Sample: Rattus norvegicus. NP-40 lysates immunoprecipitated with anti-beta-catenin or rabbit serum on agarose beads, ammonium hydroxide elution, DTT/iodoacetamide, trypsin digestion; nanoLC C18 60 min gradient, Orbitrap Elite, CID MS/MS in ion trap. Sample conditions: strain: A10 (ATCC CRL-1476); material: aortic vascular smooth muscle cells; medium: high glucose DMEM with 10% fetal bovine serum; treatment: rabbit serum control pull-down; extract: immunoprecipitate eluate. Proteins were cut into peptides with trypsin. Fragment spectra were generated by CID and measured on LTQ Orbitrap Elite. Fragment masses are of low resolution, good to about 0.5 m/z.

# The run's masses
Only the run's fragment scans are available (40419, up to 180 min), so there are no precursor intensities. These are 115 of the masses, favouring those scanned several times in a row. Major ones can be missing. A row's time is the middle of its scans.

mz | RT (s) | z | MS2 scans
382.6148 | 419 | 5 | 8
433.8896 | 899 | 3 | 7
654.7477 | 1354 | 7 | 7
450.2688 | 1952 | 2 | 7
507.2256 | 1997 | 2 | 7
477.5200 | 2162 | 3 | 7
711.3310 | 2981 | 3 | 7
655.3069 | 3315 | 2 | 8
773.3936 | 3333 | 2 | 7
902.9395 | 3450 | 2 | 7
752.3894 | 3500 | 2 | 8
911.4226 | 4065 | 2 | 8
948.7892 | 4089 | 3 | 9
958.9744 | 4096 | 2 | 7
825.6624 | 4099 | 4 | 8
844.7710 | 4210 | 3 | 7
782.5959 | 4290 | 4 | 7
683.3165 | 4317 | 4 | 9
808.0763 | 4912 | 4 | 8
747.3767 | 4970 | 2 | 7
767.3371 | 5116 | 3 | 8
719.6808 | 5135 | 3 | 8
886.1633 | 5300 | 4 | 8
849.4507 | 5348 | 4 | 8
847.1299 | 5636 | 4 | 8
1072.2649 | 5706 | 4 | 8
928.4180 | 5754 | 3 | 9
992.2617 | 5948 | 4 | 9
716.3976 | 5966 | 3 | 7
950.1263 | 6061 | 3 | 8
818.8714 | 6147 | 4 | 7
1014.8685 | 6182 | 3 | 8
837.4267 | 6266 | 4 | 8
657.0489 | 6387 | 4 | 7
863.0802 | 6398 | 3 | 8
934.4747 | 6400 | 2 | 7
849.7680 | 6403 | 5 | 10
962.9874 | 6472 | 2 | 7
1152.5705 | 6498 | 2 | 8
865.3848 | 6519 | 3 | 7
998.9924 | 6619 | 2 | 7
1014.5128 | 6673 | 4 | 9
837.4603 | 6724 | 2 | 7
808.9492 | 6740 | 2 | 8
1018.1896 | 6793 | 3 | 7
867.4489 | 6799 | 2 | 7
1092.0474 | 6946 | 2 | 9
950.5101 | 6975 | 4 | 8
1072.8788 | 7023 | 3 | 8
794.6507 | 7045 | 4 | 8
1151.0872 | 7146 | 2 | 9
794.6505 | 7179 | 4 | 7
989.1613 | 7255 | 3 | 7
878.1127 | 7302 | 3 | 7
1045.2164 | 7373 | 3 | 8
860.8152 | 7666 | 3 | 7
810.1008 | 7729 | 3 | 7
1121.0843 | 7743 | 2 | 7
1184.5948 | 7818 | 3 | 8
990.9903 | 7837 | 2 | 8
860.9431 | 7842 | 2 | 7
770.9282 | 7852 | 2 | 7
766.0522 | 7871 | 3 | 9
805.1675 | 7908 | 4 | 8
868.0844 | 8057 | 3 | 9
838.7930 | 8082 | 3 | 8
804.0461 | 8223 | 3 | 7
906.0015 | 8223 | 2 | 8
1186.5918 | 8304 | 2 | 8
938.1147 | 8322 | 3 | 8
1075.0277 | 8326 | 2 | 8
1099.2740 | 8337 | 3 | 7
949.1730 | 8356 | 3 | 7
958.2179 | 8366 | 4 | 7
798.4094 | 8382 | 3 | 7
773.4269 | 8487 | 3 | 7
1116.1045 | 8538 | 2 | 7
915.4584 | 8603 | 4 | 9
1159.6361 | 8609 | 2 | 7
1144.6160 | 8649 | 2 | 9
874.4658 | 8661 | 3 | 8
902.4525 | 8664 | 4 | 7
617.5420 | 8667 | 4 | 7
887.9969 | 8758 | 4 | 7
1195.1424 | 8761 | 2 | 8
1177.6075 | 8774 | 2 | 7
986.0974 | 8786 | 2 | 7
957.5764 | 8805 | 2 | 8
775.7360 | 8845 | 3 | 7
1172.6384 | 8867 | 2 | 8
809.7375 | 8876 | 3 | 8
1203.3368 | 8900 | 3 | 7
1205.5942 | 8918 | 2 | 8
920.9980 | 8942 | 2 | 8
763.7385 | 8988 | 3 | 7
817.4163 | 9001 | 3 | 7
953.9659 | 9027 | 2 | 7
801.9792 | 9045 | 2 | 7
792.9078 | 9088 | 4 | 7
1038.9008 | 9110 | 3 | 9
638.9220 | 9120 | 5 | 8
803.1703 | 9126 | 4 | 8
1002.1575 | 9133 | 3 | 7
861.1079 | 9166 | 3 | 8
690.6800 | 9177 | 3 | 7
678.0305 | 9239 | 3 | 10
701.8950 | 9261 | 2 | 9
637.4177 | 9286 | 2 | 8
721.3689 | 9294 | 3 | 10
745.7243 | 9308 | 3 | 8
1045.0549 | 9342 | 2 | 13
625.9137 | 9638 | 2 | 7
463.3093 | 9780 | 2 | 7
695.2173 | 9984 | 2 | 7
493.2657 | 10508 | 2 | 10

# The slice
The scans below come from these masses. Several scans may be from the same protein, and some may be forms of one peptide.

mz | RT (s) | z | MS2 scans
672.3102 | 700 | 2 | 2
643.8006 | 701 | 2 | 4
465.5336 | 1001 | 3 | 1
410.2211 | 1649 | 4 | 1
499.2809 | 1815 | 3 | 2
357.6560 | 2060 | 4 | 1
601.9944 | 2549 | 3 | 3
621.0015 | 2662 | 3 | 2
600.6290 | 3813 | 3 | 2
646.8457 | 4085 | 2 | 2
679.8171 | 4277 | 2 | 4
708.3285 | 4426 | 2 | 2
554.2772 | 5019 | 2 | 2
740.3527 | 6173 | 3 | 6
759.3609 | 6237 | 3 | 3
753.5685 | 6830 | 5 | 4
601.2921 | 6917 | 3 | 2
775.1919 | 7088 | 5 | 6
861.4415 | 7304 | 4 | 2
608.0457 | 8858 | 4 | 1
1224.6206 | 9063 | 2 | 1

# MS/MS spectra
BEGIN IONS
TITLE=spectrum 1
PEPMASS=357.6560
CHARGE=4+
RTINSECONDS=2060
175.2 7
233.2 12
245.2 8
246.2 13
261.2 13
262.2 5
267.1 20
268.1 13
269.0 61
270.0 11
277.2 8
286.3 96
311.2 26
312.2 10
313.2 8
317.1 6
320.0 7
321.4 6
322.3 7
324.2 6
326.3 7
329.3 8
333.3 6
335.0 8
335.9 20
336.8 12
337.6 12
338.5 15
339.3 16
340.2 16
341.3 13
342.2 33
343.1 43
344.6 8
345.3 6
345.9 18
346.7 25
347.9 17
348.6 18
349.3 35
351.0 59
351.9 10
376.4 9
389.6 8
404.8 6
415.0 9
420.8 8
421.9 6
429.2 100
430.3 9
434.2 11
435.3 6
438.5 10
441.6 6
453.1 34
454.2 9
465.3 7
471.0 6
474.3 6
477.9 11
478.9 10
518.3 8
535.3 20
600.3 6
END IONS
Sequences that fit: {"NFYQEHPDLAR plus a calcium ion in place of two protons (+37.947 Da), site not determined": 0.90}
From: Probable ATP-dependent RNA helicase DDX5 (Ddx5, A0A8I6G4Y3)
Explained peaks:
175.2  y1
246.2  y2
286.3  y5^2+
429.2  b6^2+
438.5  y7^2+ or y10^3+
474.3  y4
477.9  b7^2+
535.3  b8^2+ or b4-H2O

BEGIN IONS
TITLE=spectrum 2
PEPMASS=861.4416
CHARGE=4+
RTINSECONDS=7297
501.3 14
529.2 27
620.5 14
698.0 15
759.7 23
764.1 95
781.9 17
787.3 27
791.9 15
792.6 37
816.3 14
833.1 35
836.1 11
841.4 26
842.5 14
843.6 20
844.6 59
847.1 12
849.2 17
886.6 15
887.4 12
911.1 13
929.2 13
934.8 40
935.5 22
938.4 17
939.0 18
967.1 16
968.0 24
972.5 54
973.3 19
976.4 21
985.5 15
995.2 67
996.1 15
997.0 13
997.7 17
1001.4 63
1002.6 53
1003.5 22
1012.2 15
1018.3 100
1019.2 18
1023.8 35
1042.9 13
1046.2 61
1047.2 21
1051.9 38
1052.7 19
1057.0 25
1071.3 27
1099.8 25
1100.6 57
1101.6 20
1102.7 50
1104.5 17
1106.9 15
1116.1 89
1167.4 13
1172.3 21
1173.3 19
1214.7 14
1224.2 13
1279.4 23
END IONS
Sequences that fit: {"DYIHINIGALELSANHNILQIVDVC(cam)HDVEK": 0.99}
From: Probable ATP-dependent RNA helicase DDX5 (Ddx5, A0A8I6G4Y3)
Explained peaks:
501.3  y8^2+ or a4
529.2  b4
787.3  y6
841.4  y14^2+ or a7
886.6  y7
934.8  y25^3+
938.4  b17^2+
967.1  y16^2+
972.5  y26^3+
995.2  b18^2+
1001.4  y8
1018.3  y27^3+
1023.8  b27^3+
1046.2  y18^2+
1051.9  b19^2+
1100.6  y9
1101.6  y9 13C
1102.7  y19^2+
1116.1  b20^2+
1167.4  y20^2+
1172.3  b21^2+
1279.4  b23^2+

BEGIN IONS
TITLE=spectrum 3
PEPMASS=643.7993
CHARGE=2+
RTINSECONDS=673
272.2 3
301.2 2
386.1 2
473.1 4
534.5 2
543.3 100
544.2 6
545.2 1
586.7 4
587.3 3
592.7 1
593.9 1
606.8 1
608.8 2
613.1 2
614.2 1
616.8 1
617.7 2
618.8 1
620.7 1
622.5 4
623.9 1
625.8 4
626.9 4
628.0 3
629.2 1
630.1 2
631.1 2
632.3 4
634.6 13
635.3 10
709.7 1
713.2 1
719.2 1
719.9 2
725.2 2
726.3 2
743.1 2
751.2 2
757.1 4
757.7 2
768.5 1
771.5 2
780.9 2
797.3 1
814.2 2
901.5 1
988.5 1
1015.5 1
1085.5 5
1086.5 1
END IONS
Sequences that fit: {"NSPGC(cam)QVASNPR": 0.99}
From: 5'-3' exoribonuclease (Xrn2, A6K799)
Explained peaks:
272.2  y2
473.1  y4
543.3  y10^2+
586.7  y11^2+
634.6  precursor-H2O^2+
726.3  b7-NH3
743.1  b7
771.5  y7
1085.5  y10
1086.5  y10 13C

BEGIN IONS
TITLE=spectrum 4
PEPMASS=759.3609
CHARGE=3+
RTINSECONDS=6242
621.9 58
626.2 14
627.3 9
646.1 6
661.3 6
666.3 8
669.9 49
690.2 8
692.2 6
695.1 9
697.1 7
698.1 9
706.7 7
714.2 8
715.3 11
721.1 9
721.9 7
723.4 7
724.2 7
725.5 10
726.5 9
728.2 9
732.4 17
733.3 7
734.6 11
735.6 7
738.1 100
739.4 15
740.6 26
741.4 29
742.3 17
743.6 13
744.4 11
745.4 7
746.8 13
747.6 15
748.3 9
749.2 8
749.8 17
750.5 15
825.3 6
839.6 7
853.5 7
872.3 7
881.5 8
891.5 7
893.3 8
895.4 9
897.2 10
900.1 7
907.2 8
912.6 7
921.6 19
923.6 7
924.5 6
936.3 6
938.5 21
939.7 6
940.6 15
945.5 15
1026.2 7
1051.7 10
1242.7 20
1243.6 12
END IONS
Sequences that fit: {"(cam)-HDELADSLPC(cam)AEGEFIFLR": 0.35, "something else": 0.65}
From: 5'-3' exoribonuclease (Xrn2, A6K799), if the peptide is right
Explained peaks:
669.9  y11^2+
738.1  b6
825.3  b7
881.5  y7
921.6  b16^2+
938.5  b8
939.7  b8 13C
1051.7  b18^2+

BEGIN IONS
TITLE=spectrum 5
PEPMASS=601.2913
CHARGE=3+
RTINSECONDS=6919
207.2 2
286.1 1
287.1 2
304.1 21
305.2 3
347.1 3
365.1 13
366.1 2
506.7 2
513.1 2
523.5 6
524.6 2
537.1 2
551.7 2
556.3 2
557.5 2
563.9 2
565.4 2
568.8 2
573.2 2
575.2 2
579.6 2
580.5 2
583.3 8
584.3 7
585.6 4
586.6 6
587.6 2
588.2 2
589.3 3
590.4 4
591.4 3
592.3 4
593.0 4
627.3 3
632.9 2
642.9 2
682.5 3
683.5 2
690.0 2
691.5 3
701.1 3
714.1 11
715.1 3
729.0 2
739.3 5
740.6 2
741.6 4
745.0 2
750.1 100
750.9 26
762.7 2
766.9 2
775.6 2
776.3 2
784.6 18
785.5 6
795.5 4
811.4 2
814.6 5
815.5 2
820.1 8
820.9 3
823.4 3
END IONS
Sequences that fit: unknown

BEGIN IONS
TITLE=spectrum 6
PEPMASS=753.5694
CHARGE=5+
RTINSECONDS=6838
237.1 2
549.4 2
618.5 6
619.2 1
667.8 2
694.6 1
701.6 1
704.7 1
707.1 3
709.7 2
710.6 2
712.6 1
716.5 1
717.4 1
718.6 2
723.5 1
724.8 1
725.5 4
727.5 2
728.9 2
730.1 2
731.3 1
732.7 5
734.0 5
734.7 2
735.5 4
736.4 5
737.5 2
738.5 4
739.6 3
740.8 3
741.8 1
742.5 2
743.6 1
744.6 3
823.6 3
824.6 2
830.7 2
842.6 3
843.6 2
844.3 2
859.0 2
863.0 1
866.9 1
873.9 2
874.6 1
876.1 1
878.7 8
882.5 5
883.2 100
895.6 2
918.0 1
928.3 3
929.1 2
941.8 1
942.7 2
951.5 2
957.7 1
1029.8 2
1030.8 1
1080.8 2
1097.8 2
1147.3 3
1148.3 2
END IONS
Sequences that fit: {"VHPLHDFILELYQTGSTEPVDVPPELC(cam)HGIQGK with a potassium ion in place of a proton (+37.956 Da) (unlocalised)": 0.40, "something else": 0.60}
From: 5'-3' exoribonuclease (Xrn2, A6K799), if the peptide is right
Explained peaks:
618.5  y11^2+
744.6  y13^2+
842.6  y15^2+
882.5  b15^2+

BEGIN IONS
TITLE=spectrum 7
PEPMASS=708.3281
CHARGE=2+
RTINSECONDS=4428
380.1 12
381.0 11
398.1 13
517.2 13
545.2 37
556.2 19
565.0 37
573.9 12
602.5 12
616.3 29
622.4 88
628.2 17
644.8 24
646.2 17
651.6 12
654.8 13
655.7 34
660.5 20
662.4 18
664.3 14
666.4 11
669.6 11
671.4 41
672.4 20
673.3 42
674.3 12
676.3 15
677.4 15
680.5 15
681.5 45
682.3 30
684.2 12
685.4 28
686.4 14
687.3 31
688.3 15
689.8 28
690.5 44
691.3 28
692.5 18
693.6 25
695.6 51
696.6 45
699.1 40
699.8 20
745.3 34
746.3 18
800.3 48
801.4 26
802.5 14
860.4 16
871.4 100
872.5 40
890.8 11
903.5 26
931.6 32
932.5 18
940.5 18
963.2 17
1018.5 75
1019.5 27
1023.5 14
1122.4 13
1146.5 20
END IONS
Sequences that fit: {"(cam)-DPQFAEDYVFK": 0.75, "D(cam)PQFAEDYVFK": 0.15}
Same sequence; the site is what is uncertain.
From: 5'-3' exoribonuclease (Xrn2, A6K799)
Explained peaks, assuming the first:
380.1  b3-H2O
398.1  b3
517.2  a4
545.2  b4
556.2  y4
573.9  y9^2+
616.3  b5
622.4  y10^2+
671.4  y5
672.4  y5 13C
699.1  precursor-H2O^2+
745.3  b6
746.3  b6 13C
800.3  y6
801.4  y6 13C
860.4  b7
871.4  y7
872.5  y7 13C
1018.5  y8
1019.5  y8 13C
1023.5  b8
1122.4  b9
1146.5  y9

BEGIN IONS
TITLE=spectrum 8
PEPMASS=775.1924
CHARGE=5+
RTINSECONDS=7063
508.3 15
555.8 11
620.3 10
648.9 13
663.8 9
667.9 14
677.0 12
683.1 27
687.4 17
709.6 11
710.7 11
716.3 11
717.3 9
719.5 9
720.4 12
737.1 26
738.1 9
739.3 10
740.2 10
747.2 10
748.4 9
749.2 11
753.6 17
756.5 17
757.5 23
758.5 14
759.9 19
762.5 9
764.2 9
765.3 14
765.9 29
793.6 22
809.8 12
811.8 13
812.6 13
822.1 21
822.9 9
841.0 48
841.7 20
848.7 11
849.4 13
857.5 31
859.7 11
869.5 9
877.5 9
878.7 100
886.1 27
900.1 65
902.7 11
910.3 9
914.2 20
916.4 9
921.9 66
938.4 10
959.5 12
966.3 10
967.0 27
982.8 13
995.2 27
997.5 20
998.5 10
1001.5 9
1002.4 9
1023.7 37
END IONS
Sequences that fit: {"DYIHINIGALELSANH(cam)NILQIVDVC(cam)HDVEKDEK": 0.45, "DYIHINIGALE(cam)LSANHNILQIVDVC(cam)HDVEKDEK": 0.05, "DYIHINIGALELSANHNILQIVDVC(cam)H(cam)DVEKDEK": 0.05, "something else": 0.45}
Same sequence; the site is what is uncertain.
From: Probable ATP-dependent RNA helicase DDX5 (Ddx5, A0A8I6G4Y3), if the peptide is right
Explained peaks, assuming the first:
747.2  y6
841.0  y21^3+
857.5  y14^2+
869.5  b7
878.7  y22^3+
921.9  y23^3+
967.0  b17^2+
997.5  b9
998.5  b9 13C
1023.7  b18^2+

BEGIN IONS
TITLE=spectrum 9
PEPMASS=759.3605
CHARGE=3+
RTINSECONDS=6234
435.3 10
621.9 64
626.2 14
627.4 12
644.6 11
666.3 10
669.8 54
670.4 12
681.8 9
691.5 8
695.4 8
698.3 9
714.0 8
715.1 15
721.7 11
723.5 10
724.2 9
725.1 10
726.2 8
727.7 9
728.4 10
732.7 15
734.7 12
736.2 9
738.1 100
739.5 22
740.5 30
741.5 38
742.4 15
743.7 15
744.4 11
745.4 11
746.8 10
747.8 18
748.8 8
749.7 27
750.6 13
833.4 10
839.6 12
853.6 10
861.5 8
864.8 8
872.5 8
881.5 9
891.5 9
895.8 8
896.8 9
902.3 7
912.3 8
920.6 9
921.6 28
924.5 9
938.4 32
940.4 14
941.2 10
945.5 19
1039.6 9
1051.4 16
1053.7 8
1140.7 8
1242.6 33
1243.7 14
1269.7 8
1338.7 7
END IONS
Sequences that fit: no confident match

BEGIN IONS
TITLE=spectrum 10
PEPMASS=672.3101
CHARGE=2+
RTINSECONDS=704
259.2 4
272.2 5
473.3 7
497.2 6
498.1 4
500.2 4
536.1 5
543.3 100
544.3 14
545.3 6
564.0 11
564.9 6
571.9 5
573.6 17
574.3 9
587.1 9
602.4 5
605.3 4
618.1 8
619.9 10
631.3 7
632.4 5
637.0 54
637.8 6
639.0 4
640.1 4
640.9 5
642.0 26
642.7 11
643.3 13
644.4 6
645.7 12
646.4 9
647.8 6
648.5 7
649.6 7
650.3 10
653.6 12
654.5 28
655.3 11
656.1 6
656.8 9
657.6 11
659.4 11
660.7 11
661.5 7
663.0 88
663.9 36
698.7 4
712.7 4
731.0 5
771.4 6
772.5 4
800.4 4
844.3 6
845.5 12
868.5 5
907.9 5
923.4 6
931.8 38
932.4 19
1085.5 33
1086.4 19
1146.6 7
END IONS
Relative to scan 3, this peptide measures about 57.02 Da heavier. Shared peaks include that scan's y2, y4, y7, y10, y10^2+ and y11^2+. Moved by the same mass: that scan's b7 to 800.4.
Sequences that fit: {"(cam)-NSPGC(cam)QVASNPR": 0.85, "something else": 0.15}
From: 5'-3' exoribonuclease (Xrn2, A6K799)
Explained peaks:
259.2  b2
272.2  y2
473.3  y4
543.3  y10^2+
544.3  y5
587.1  y11^2+
643.3  y6
644.4  y6 13C
663.0  precursor-H2O^2+
771.4  y7
772.5  y7 13C
800.4  b7
1085.5  y10
1086.4  y10 13C

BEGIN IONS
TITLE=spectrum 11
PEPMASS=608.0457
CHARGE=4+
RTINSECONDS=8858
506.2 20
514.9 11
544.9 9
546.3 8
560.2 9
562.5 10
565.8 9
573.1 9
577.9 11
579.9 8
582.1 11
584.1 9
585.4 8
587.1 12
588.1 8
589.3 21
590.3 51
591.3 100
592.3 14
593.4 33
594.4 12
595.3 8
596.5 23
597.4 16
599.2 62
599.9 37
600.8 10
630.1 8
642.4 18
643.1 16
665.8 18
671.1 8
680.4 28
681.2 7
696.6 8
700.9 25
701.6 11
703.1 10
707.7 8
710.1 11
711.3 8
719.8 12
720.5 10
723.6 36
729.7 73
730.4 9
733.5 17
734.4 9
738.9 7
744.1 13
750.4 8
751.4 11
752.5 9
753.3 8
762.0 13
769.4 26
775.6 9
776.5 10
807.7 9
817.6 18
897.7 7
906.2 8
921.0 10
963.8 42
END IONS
Sequences that fit: {"NEFLSPELVAAASAVADSLPFDK with a potassium ion in place of a proton (+37.956 Da); the site is not settled": 0.40, "something else": 0.60}
From: Small ribosomal subunit protein mS31 (Mrps31, B0BN56), if the peptide is right
Explained peaks:
506.2  y4
585.4  y11-H2O^2+
591.3  b5
592.3  b5 13C
630.1  y12^2+
700.9  y14^2+ or b14^2+
750.4  y15^2+ or b15^2+
906.2  b18^2+
963.8  y19^2+

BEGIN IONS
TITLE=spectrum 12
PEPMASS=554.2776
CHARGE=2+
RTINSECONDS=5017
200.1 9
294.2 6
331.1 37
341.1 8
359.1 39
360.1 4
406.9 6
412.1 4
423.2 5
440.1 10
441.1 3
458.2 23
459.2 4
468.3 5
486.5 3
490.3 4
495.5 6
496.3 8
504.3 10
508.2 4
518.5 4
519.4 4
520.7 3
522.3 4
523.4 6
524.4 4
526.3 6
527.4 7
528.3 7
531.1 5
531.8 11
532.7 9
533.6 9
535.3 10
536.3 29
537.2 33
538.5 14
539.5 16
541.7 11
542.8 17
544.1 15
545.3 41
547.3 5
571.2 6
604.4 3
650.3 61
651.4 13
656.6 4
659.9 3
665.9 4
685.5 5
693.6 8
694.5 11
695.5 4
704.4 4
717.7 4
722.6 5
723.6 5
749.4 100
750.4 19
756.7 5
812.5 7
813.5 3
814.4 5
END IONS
Sequences that fit: {"(cam)-DWVLNEFK": 0.40, "D(cam)WVLNEFK": 0.30, "something else": 0.30}
Same sequence; the site is what is uncertain.
From: Probable ATP-dependent RNA helicase DDX5 (Ddx5, A0A8I6G4Y3), if the peptide is right
Explained peaks, assuming the first:
294.2  y2
331.1  a2
341.1  b2-H2O
359.1  b2
360.1  b2 13C
423.2  y3
440.1  b3-H2O
441.1  b3-H2O 13C
458.2  b3
459.2  b3 13C
537.2  y4
545.3  precursor-H2O^2+
571.2  b4
650.3  y5
651.4  y5 13C
749.4  y6
750.4  y6 13C
814.4  b6

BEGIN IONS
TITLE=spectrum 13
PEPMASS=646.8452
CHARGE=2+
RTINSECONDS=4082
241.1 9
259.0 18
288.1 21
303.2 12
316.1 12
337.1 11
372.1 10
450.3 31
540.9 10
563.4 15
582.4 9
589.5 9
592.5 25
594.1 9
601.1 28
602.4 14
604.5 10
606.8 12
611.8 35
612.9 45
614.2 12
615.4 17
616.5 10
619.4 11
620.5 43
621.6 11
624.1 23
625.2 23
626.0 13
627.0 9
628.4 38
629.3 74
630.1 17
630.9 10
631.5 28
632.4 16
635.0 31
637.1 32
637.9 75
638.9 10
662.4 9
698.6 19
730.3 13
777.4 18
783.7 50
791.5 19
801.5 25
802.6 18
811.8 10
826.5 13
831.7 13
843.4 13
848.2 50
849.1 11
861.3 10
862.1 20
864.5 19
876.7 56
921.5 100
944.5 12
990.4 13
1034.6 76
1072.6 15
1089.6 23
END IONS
Sequences that fit: {"(cam)-NSLGSDVLFVGK": 0.50, "something else": 0.50}
From: 5'-3' exoribonuclease (Xrn2, A6K799), if the peptide is right
Explained peaks:
241.1  b2-H2O
259.0  b2
303.2  y3
372.1  b3
450.3  y4
563.4  y5
637.9  precursor-H2O^2+
662.4  y6
730.3  b7
777.4  y7
826.5  b8-NH3
843.4  b8
864.5  y8
921.5  y9
1034.6  y10
1072.6  b10-NH3
1089.6  b10

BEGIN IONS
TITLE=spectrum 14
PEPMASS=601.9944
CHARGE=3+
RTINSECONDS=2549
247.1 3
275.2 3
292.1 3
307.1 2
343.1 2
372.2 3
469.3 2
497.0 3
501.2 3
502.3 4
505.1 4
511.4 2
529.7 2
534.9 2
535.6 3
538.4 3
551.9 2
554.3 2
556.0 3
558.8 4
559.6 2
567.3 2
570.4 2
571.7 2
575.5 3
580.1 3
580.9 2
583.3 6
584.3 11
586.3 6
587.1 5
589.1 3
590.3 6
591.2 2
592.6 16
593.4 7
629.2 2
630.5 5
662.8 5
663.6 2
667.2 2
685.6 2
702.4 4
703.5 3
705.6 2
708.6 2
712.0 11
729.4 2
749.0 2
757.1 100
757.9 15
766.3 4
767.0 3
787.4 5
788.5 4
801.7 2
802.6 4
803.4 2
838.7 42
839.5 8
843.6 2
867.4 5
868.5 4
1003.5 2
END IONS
Sequences that fit: {"KYPSIIVNC(cam)VEEKPK": 0.99}
From: 5'-3' exoribonuclease (Xrn2, A6K799)
Explained peaks:
275.2  b2-NH3
292.1  b2
501.2  y4
502.3  y8^2+
551.9  y9^2+
630.5  y5
702.4  b6
729.4  y6
757.1  y13^2+
838.7  y14^2+
1003.5  y8

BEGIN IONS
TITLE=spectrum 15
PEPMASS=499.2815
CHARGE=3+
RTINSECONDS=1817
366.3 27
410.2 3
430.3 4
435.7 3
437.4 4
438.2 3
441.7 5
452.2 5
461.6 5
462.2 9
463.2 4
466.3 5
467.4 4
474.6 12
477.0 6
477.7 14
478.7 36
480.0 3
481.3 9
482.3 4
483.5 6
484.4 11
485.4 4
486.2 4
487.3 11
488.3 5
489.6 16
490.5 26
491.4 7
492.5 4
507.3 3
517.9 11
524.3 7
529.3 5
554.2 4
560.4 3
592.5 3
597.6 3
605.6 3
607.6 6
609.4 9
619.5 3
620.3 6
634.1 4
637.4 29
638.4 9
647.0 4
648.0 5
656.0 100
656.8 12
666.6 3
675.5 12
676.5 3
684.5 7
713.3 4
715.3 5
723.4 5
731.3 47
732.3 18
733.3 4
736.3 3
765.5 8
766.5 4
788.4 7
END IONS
Sequences that fit: {"(cam)-KPAAVLKPGDWEK": 0.70, "something else": 0.30}
From: 5'-3' exoribonuclease (Xrn2, A6K799), if the peptide is right
Explained peaks:
366.3  y6^2+
462.2  y3
477.7  y8-H2O^2+
517.9  b10^2+
524.3  b5
637.4  b6
638.4  b6 13C
656.0  y12^2+
675.5  b12^2+
731.3  y6
732.3  y6 13C
765.5  b7
766.5  b7 13C

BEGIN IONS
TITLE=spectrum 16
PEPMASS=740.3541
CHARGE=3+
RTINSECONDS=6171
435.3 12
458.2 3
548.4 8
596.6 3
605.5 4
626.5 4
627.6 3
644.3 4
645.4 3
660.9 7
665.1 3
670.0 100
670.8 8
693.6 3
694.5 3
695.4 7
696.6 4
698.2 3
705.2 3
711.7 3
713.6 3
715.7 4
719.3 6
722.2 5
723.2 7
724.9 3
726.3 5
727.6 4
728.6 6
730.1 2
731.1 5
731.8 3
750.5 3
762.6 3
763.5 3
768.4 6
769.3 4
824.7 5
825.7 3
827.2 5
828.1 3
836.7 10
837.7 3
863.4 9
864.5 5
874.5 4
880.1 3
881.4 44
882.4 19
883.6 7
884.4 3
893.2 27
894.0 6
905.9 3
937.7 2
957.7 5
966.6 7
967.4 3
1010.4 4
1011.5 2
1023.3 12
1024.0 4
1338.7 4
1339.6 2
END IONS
Sequences that fit: {"HDELADSLPC(cam)AEGEFIFLR": 0.99}
From: 5'-3' exoribonuclease (Xrn2, A6K799)
Explained peaks:
435.3  y3
548.4  y4
670.0  y11^2+ or b12^2+
695.4  y5
696.6  y5 13C
768.4  b7
769.3  b7 13C
836.7  b15^2+
863.4  b8-H2O or y15^2+
881.4  b8 or y7
893.2  b16^2+
966.6  b17^2+
1023.3  b18^2+

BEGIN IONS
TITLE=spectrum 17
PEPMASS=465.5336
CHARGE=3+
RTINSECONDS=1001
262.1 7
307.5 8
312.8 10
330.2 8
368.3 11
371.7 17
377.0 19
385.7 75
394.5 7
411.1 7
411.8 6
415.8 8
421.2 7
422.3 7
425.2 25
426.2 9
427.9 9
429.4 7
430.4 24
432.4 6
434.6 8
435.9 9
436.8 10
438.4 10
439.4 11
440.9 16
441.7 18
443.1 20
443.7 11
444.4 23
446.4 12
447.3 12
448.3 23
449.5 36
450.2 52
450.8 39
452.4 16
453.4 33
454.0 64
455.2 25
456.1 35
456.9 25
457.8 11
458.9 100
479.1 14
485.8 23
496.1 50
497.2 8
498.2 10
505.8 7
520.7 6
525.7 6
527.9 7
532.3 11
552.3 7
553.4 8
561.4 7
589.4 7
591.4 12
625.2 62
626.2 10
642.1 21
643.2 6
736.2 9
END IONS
Sequences that fit: {"PHEDYQEAYDK": 0.99}
From: H/ACA ribonucleoprotein complex subunit 2 (Nhp2, A6HE60)
Explained peaks:
262.1  y2
385.7  b6^2+
425.2  y3
426.2  y3 13C
450.2  b7^2+
458.9  y7^2+
479.1  b4
485.8  b8^2+
496.1  y4
497.2  y4 13C
625.2  y5
626.2  y5 13C
642.1  b5
643.2  b5 13C

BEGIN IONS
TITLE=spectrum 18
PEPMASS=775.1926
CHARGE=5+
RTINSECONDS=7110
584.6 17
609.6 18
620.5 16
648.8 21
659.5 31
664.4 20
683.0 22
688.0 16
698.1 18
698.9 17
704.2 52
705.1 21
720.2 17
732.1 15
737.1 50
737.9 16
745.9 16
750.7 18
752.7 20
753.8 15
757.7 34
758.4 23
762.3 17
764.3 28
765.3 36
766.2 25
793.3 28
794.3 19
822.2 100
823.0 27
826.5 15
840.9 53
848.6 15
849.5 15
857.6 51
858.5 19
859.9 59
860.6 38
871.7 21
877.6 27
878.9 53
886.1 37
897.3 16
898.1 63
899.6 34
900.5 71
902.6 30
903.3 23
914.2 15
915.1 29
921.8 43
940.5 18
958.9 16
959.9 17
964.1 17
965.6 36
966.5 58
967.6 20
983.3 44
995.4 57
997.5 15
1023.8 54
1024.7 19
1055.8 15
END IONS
Sequences that fit: unidentified

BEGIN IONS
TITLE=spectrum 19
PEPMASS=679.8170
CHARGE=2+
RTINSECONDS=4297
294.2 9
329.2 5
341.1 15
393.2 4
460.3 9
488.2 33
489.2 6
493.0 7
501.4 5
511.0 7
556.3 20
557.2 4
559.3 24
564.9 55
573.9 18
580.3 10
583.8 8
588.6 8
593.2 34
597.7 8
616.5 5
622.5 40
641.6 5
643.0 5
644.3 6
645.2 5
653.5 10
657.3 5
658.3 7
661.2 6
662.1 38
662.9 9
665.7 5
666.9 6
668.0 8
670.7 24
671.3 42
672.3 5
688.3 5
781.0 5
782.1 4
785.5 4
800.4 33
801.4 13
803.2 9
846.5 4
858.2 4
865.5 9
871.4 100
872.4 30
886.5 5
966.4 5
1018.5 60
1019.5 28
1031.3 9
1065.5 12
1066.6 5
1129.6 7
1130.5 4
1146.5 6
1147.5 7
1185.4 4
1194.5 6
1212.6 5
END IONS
Sequences that fit: {"DPQFAEDYVFK": 0.99}
From: 5'-3' exoribonuclease (Xrn2, A6K799)
Explained peaks:
294.2  y2
341.1  b3
393.2  y3
460.3  a4
488.2  b4
489.2  b4 13C
556.3  y4
557.2  y4 13C
559.3  b5
564.9  y9-H2O^2+
573.9  y9^2+
622.5  y10^2+
670.7  precursor-H2O^2+
671.3  y5
672.3  y5 13C
688.3  b6
800.4  y6
801.4  y6 13C
803.2  b7
871.4  y7
872.4  y7 13C
966.4  b8
1018.5  y8
1019.5  y8 13C
1065.5  b9
1066.6  b9 13C
1129.6  y9-NH3
1130.5  y9-NH3 13C
1146.5  y9
1194.5  b10-H2O
1212.6  b10

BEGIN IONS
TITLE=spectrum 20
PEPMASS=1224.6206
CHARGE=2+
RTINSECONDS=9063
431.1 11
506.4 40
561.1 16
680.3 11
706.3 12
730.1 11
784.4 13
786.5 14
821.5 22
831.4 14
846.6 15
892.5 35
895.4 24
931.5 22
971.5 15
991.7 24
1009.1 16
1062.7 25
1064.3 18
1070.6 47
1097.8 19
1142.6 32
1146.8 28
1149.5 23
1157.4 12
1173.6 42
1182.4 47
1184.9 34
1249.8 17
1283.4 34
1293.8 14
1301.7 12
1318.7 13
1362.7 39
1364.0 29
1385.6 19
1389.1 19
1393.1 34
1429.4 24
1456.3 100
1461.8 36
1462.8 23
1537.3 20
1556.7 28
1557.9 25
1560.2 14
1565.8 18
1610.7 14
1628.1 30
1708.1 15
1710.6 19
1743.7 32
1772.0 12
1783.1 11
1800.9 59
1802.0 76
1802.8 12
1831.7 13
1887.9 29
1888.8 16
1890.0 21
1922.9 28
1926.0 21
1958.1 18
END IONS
Sequences that fit: {"(cam)-NEFLSPELVAAASAVADSLPFDK": 0.60, "NE(cam)FLSPELVAAASAVADSLPFDK": 0.10, "something else": 0.30}
Same sequence; the site is what is uncertain.
From: Small ribosomal subunit protein mS31 (Mrps31, B0BN56), if the peptide is right
Explained peaks, assuming the first:
431.1  b3-NH3
506.4  y4
561.1  b4
706.3  y6
821.5  y7
846.6  a7
892.5  y8
991.7  y9
1062.7  y10
1149.5  y11
1157.4  b10
1362.7  y14
1461.8  y15
1462.8  y15 13C
1556.7  b15
1628.1  b16
1783.1  y18-H2O
1800.9  y18
1887.9  y19
1888.8  y19 13C
1926.0  b19-NH3

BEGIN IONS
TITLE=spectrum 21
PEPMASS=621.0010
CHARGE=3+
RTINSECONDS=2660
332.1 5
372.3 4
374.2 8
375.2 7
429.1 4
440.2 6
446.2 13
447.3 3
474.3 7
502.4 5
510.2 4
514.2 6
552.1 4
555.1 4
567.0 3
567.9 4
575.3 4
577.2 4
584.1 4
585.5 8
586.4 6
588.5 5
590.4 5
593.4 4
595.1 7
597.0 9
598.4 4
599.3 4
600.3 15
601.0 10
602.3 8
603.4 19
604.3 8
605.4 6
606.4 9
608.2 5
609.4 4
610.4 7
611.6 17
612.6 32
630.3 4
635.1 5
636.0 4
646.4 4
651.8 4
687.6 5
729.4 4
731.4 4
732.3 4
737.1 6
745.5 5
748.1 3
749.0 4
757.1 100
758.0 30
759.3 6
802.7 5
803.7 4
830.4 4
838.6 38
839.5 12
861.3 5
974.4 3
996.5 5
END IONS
Compared with scan 14, this peptide measures about 57.02 Da heavier. The peaks in common include that scan's y5, y6, y13^2+ and y14^2+. Shifted by that mass: that scan's b6 to 759.3.
Sequences that fit: {"(cam)-KYPSIIVNC(cam)VEEKPK": 0.85, "K(cam)YPSIIVNC(cam)VEEKPK": 0.05}
Same sequence; the site is what is uncertain.
From: 5'-3' exoribonuclease (Xrn2, A6K799)
Explained peaks, assuming the first:
372.3  y3
446.2  b3
447.3  b3 13C
630.3  y5
646.4  b5
729.4  y6
757.1  y13^2+
759.3  b6
838.6  y14^2+

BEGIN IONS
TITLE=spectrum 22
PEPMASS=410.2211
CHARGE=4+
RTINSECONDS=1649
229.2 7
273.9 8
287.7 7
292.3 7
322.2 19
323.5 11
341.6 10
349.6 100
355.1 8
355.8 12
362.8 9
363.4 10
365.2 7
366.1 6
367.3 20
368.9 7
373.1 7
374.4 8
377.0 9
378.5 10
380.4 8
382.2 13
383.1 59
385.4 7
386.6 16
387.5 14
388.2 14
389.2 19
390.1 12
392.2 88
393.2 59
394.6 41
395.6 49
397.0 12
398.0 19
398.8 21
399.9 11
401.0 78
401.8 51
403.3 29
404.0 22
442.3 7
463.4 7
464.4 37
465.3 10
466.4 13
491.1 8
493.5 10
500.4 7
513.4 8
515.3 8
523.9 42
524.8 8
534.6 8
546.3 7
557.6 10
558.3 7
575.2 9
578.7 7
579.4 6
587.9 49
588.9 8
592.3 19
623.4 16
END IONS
Sequences that fit: {"(cam)-DRRPVHLDQAAFR": 0.30, "DRRPVH(cam)LDQAAFR": 0.25, "D(cam)RRPVHLDQAAFR": 0.10, "something else": 0.35}
Same sequence; the site is what is uncertain.
From: 5'-3' exoribonuclease (Xrn2, A6K799), if the peptide is right
Explained peaks, assuming the first:
322.2  y2
349.6  b8^3+
392.2  b9^3+
464.4  y4
465.3  y4 13C
466.4  b7^2+
523.9  b8^2+
587.9  b9^2+
592.3  y5
623.4  b10^2+

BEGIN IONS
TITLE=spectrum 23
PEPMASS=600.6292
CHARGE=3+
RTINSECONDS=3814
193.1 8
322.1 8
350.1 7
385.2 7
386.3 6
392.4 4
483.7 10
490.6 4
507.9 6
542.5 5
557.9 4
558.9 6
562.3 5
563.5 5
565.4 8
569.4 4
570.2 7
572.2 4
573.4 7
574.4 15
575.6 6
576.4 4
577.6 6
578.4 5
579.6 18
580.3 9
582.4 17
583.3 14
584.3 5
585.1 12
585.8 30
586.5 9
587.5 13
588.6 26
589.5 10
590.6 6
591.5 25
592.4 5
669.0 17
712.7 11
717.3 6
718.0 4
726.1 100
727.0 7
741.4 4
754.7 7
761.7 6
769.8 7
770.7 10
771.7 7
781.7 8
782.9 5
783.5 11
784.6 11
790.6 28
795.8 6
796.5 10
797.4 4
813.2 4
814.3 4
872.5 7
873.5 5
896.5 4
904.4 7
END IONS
Sequences that fit: {"(cam)-YENYNYLGTSHLLR": 0.85, "something else": 0.15}
From: Cytochrome b-c1 complex subunit 2, mitochondrial (Uqcrc2, P32551)
Explained peaks:
193.1  a1
322.1  a2
350.1  b2
587.5  y10^2+
588.6  b9^2+
669.0  y11^2+
726.1  y12^2+
741.4  b5
783.5  y7
790.6  y13^2+
896.5  y8
904.4  b6

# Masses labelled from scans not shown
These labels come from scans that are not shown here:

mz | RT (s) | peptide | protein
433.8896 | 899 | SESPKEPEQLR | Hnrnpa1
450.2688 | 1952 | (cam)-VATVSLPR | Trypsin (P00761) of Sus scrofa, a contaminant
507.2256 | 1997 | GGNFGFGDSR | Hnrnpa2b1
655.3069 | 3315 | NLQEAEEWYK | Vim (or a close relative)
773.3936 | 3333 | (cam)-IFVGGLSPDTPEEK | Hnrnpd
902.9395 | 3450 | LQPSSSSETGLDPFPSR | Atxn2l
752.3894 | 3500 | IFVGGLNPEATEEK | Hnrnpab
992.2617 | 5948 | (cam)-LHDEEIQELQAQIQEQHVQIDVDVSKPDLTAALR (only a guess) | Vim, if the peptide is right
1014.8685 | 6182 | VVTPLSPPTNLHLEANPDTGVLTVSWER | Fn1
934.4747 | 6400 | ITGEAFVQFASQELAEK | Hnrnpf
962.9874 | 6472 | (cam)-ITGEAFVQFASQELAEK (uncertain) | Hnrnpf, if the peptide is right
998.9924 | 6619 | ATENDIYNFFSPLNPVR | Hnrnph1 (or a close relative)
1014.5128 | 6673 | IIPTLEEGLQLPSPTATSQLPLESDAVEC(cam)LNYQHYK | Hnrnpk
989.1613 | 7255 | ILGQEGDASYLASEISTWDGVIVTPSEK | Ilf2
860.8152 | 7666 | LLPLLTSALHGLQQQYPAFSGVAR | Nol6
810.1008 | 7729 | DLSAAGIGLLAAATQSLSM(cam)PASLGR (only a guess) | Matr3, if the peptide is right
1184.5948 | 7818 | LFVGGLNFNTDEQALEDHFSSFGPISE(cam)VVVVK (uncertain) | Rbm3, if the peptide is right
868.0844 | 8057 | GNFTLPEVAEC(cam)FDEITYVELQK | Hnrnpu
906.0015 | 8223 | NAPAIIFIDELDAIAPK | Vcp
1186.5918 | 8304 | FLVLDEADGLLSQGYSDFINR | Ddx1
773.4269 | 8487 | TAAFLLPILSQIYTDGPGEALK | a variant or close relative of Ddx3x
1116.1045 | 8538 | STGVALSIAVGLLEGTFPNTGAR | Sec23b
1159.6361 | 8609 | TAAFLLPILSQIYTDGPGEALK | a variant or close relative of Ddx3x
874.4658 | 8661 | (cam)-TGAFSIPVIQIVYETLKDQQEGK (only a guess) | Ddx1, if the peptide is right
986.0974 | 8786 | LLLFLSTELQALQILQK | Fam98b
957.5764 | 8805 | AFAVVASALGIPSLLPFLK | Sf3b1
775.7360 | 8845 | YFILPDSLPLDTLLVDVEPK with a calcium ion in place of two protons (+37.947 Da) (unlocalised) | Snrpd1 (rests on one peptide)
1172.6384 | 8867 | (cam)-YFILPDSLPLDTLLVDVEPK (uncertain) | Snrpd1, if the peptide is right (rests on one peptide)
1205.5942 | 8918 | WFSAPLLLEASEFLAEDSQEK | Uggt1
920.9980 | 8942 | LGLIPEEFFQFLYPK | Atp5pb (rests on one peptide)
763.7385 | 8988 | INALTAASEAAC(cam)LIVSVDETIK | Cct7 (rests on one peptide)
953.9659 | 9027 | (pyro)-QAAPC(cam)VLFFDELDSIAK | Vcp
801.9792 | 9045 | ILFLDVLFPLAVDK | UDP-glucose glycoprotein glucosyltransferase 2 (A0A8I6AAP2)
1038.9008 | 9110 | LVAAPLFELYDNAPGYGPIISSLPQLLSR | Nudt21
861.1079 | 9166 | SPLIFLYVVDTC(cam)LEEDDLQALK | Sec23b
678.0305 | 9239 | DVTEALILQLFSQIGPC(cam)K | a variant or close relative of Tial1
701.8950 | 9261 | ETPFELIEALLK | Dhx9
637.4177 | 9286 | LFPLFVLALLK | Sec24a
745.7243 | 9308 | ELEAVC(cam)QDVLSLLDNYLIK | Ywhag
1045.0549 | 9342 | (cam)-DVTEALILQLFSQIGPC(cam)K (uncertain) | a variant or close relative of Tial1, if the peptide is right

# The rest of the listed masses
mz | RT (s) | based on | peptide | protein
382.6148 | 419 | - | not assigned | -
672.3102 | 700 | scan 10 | (cam)-NSPGC(cam)QVASNPR | Xrn2
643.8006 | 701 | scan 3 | NSPGC(cam)QVASNPR | Xrn2
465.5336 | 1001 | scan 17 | PHEDYQEAYDK | Nhp2
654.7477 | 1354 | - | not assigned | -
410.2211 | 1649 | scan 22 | (cam)-DRRPVHLDQAAFR (only a guess) | Xrn2, if the peptide is right
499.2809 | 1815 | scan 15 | (cam)-KPAAVLKPGDWEK (uncertain) | Xrn2, if the peptide is right
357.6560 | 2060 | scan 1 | NFYQEHPDLAR with a calcium ion in place of two protons (+37.947 Da); the site is not settled | Ddx5
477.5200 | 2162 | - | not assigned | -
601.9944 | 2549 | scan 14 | KYPSIIVNC(cam)VEEKPK | Xrn2
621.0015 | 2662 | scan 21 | (cam)-KYPSIIVNC(cam)VEEKPK (site uncertain) | Xrn2
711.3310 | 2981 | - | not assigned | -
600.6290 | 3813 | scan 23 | (cam)-YENYNYLGTSHLLR | Uqcrc2
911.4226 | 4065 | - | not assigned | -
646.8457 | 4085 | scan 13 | (cam)-NSLGSDVLFVGK (only a guess) | Xrn2, if the peptide is right
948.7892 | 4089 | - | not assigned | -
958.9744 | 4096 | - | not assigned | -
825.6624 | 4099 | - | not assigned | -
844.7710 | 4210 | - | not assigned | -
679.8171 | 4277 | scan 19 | DPQFAEDYVFK | Xrn2
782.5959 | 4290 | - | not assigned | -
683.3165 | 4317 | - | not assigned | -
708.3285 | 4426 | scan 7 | (cam)-DPQFAEDYVFK (site uncertain) | Xrn2
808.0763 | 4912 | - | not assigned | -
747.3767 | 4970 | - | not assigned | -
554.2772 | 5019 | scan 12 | (cam)-DWVLNEFK (only a guess) | Ddx5, if the peptide is right
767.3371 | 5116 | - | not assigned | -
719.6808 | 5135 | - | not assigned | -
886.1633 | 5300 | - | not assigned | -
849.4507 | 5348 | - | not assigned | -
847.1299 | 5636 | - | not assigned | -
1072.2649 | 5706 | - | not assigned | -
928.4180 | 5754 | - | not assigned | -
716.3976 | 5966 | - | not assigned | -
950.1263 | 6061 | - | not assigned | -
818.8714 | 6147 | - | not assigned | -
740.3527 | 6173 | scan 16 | HDELADSLPC(cam)AEGEFIFLR | Xrn2
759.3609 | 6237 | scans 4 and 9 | (cam)-HDELADSLPC(cam)AEGEFIFLR (only a guess) | Xrn2, if the peptide is right
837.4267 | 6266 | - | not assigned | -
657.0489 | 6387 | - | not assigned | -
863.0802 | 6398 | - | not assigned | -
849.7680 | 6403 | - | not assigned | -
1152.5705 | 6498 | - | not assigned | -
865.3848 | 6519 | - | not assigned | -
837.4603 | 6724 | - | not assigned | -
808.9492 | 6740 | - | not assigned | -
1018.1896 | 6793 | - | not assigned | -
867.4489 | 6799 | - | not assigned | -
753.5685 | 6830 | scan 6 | VHPLHDFILELYQTGSTEPVDVPPELC(cam)HGIQGK + a potassium ion in place of a proton (+37.956 Da) (site open) (only a guess) | Xrn2, if the peptide is right
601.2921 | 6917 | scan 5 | not assigned | -
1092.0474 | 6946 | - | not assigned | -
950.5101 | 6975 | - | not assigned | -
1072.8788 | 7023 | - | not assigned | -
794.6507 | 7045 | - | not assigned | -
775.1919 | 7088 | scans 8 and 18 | DYIHINIGALELSANH(cam)NILQIVDVC(cam)HDVEKDEK (only a guess) | Ddx5, if the peptide is right
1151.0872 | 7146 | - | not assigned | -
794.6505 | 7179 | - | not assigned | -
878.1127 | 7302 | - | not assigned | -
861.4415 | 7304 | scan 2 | DYIHINIGALELSANHNILQIVDVC(cam)HDVEK | Ddx5
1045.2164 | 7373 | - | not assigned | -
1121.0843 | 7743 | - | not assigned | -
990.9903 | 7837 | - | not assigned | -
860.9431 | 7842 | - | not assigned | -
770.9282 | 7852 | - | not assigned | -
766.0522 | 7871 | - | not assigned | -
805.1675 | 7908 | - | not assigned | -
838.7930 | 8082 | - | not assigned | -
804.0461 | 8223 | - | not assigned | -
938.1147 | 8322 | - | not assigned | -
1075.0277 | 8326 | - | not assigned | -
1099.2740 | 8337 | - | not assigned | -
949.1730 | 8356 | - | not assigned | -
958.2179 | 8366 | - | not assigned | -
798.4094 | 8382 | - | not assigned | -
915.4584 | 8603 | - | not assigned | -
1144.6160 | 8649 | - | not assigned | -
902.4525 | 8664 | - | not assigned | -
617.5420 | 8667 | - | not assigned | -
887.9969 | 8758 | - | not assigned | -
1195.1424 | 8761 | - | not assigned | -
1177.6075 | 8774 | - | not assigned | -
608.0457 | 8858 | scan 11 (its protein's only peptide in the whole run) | NEFLSPELVAAASAVADSLPFDK, carrying a potassium ion in place of a proton (+37.956 Da) at an undetermined site (only a guess) | Mrps31, if the peptide is right (rests on one peptide)
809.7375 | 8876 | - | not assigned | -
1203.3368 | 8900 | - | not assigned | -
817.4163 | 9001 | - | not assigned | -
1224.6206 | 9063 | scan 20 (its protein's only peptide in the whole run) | (cam)-NEFLSPELVAAASAVADSLPFDK (uncertain) | Mrps31, if the peptide is right (rests on one peptide)
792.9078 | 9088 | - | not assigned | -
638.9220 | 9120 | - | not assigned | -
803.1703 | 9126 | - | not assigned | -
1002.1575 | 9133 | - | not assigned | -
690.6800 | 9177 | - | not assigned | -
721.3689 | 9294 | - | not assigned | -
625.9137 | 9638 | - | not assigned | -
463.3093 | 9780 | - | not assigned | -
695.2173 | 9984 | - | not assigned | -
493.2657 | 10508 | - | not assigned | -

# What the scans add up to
- Scans 1 and 2: 2 peptides of Probable ATP-dependent RNA helicase DDX5 (Ddx5, A0A8I6G4Y3). These scans cover residues 59-69 and 298-327 of its 617 residues. Scans 8 and 12 may belong here too.
- Scans 3, 7, 10, 14, 16, 19 and 21: 4 peptides of 5'-3' exoribonuclease (Xrn2, A6K799). These scans cover residues 13-27, 287-305, 447-458 and 757-767 of its 951 residues. Scans 4, 6, 13, 15 and 22 may belong here too.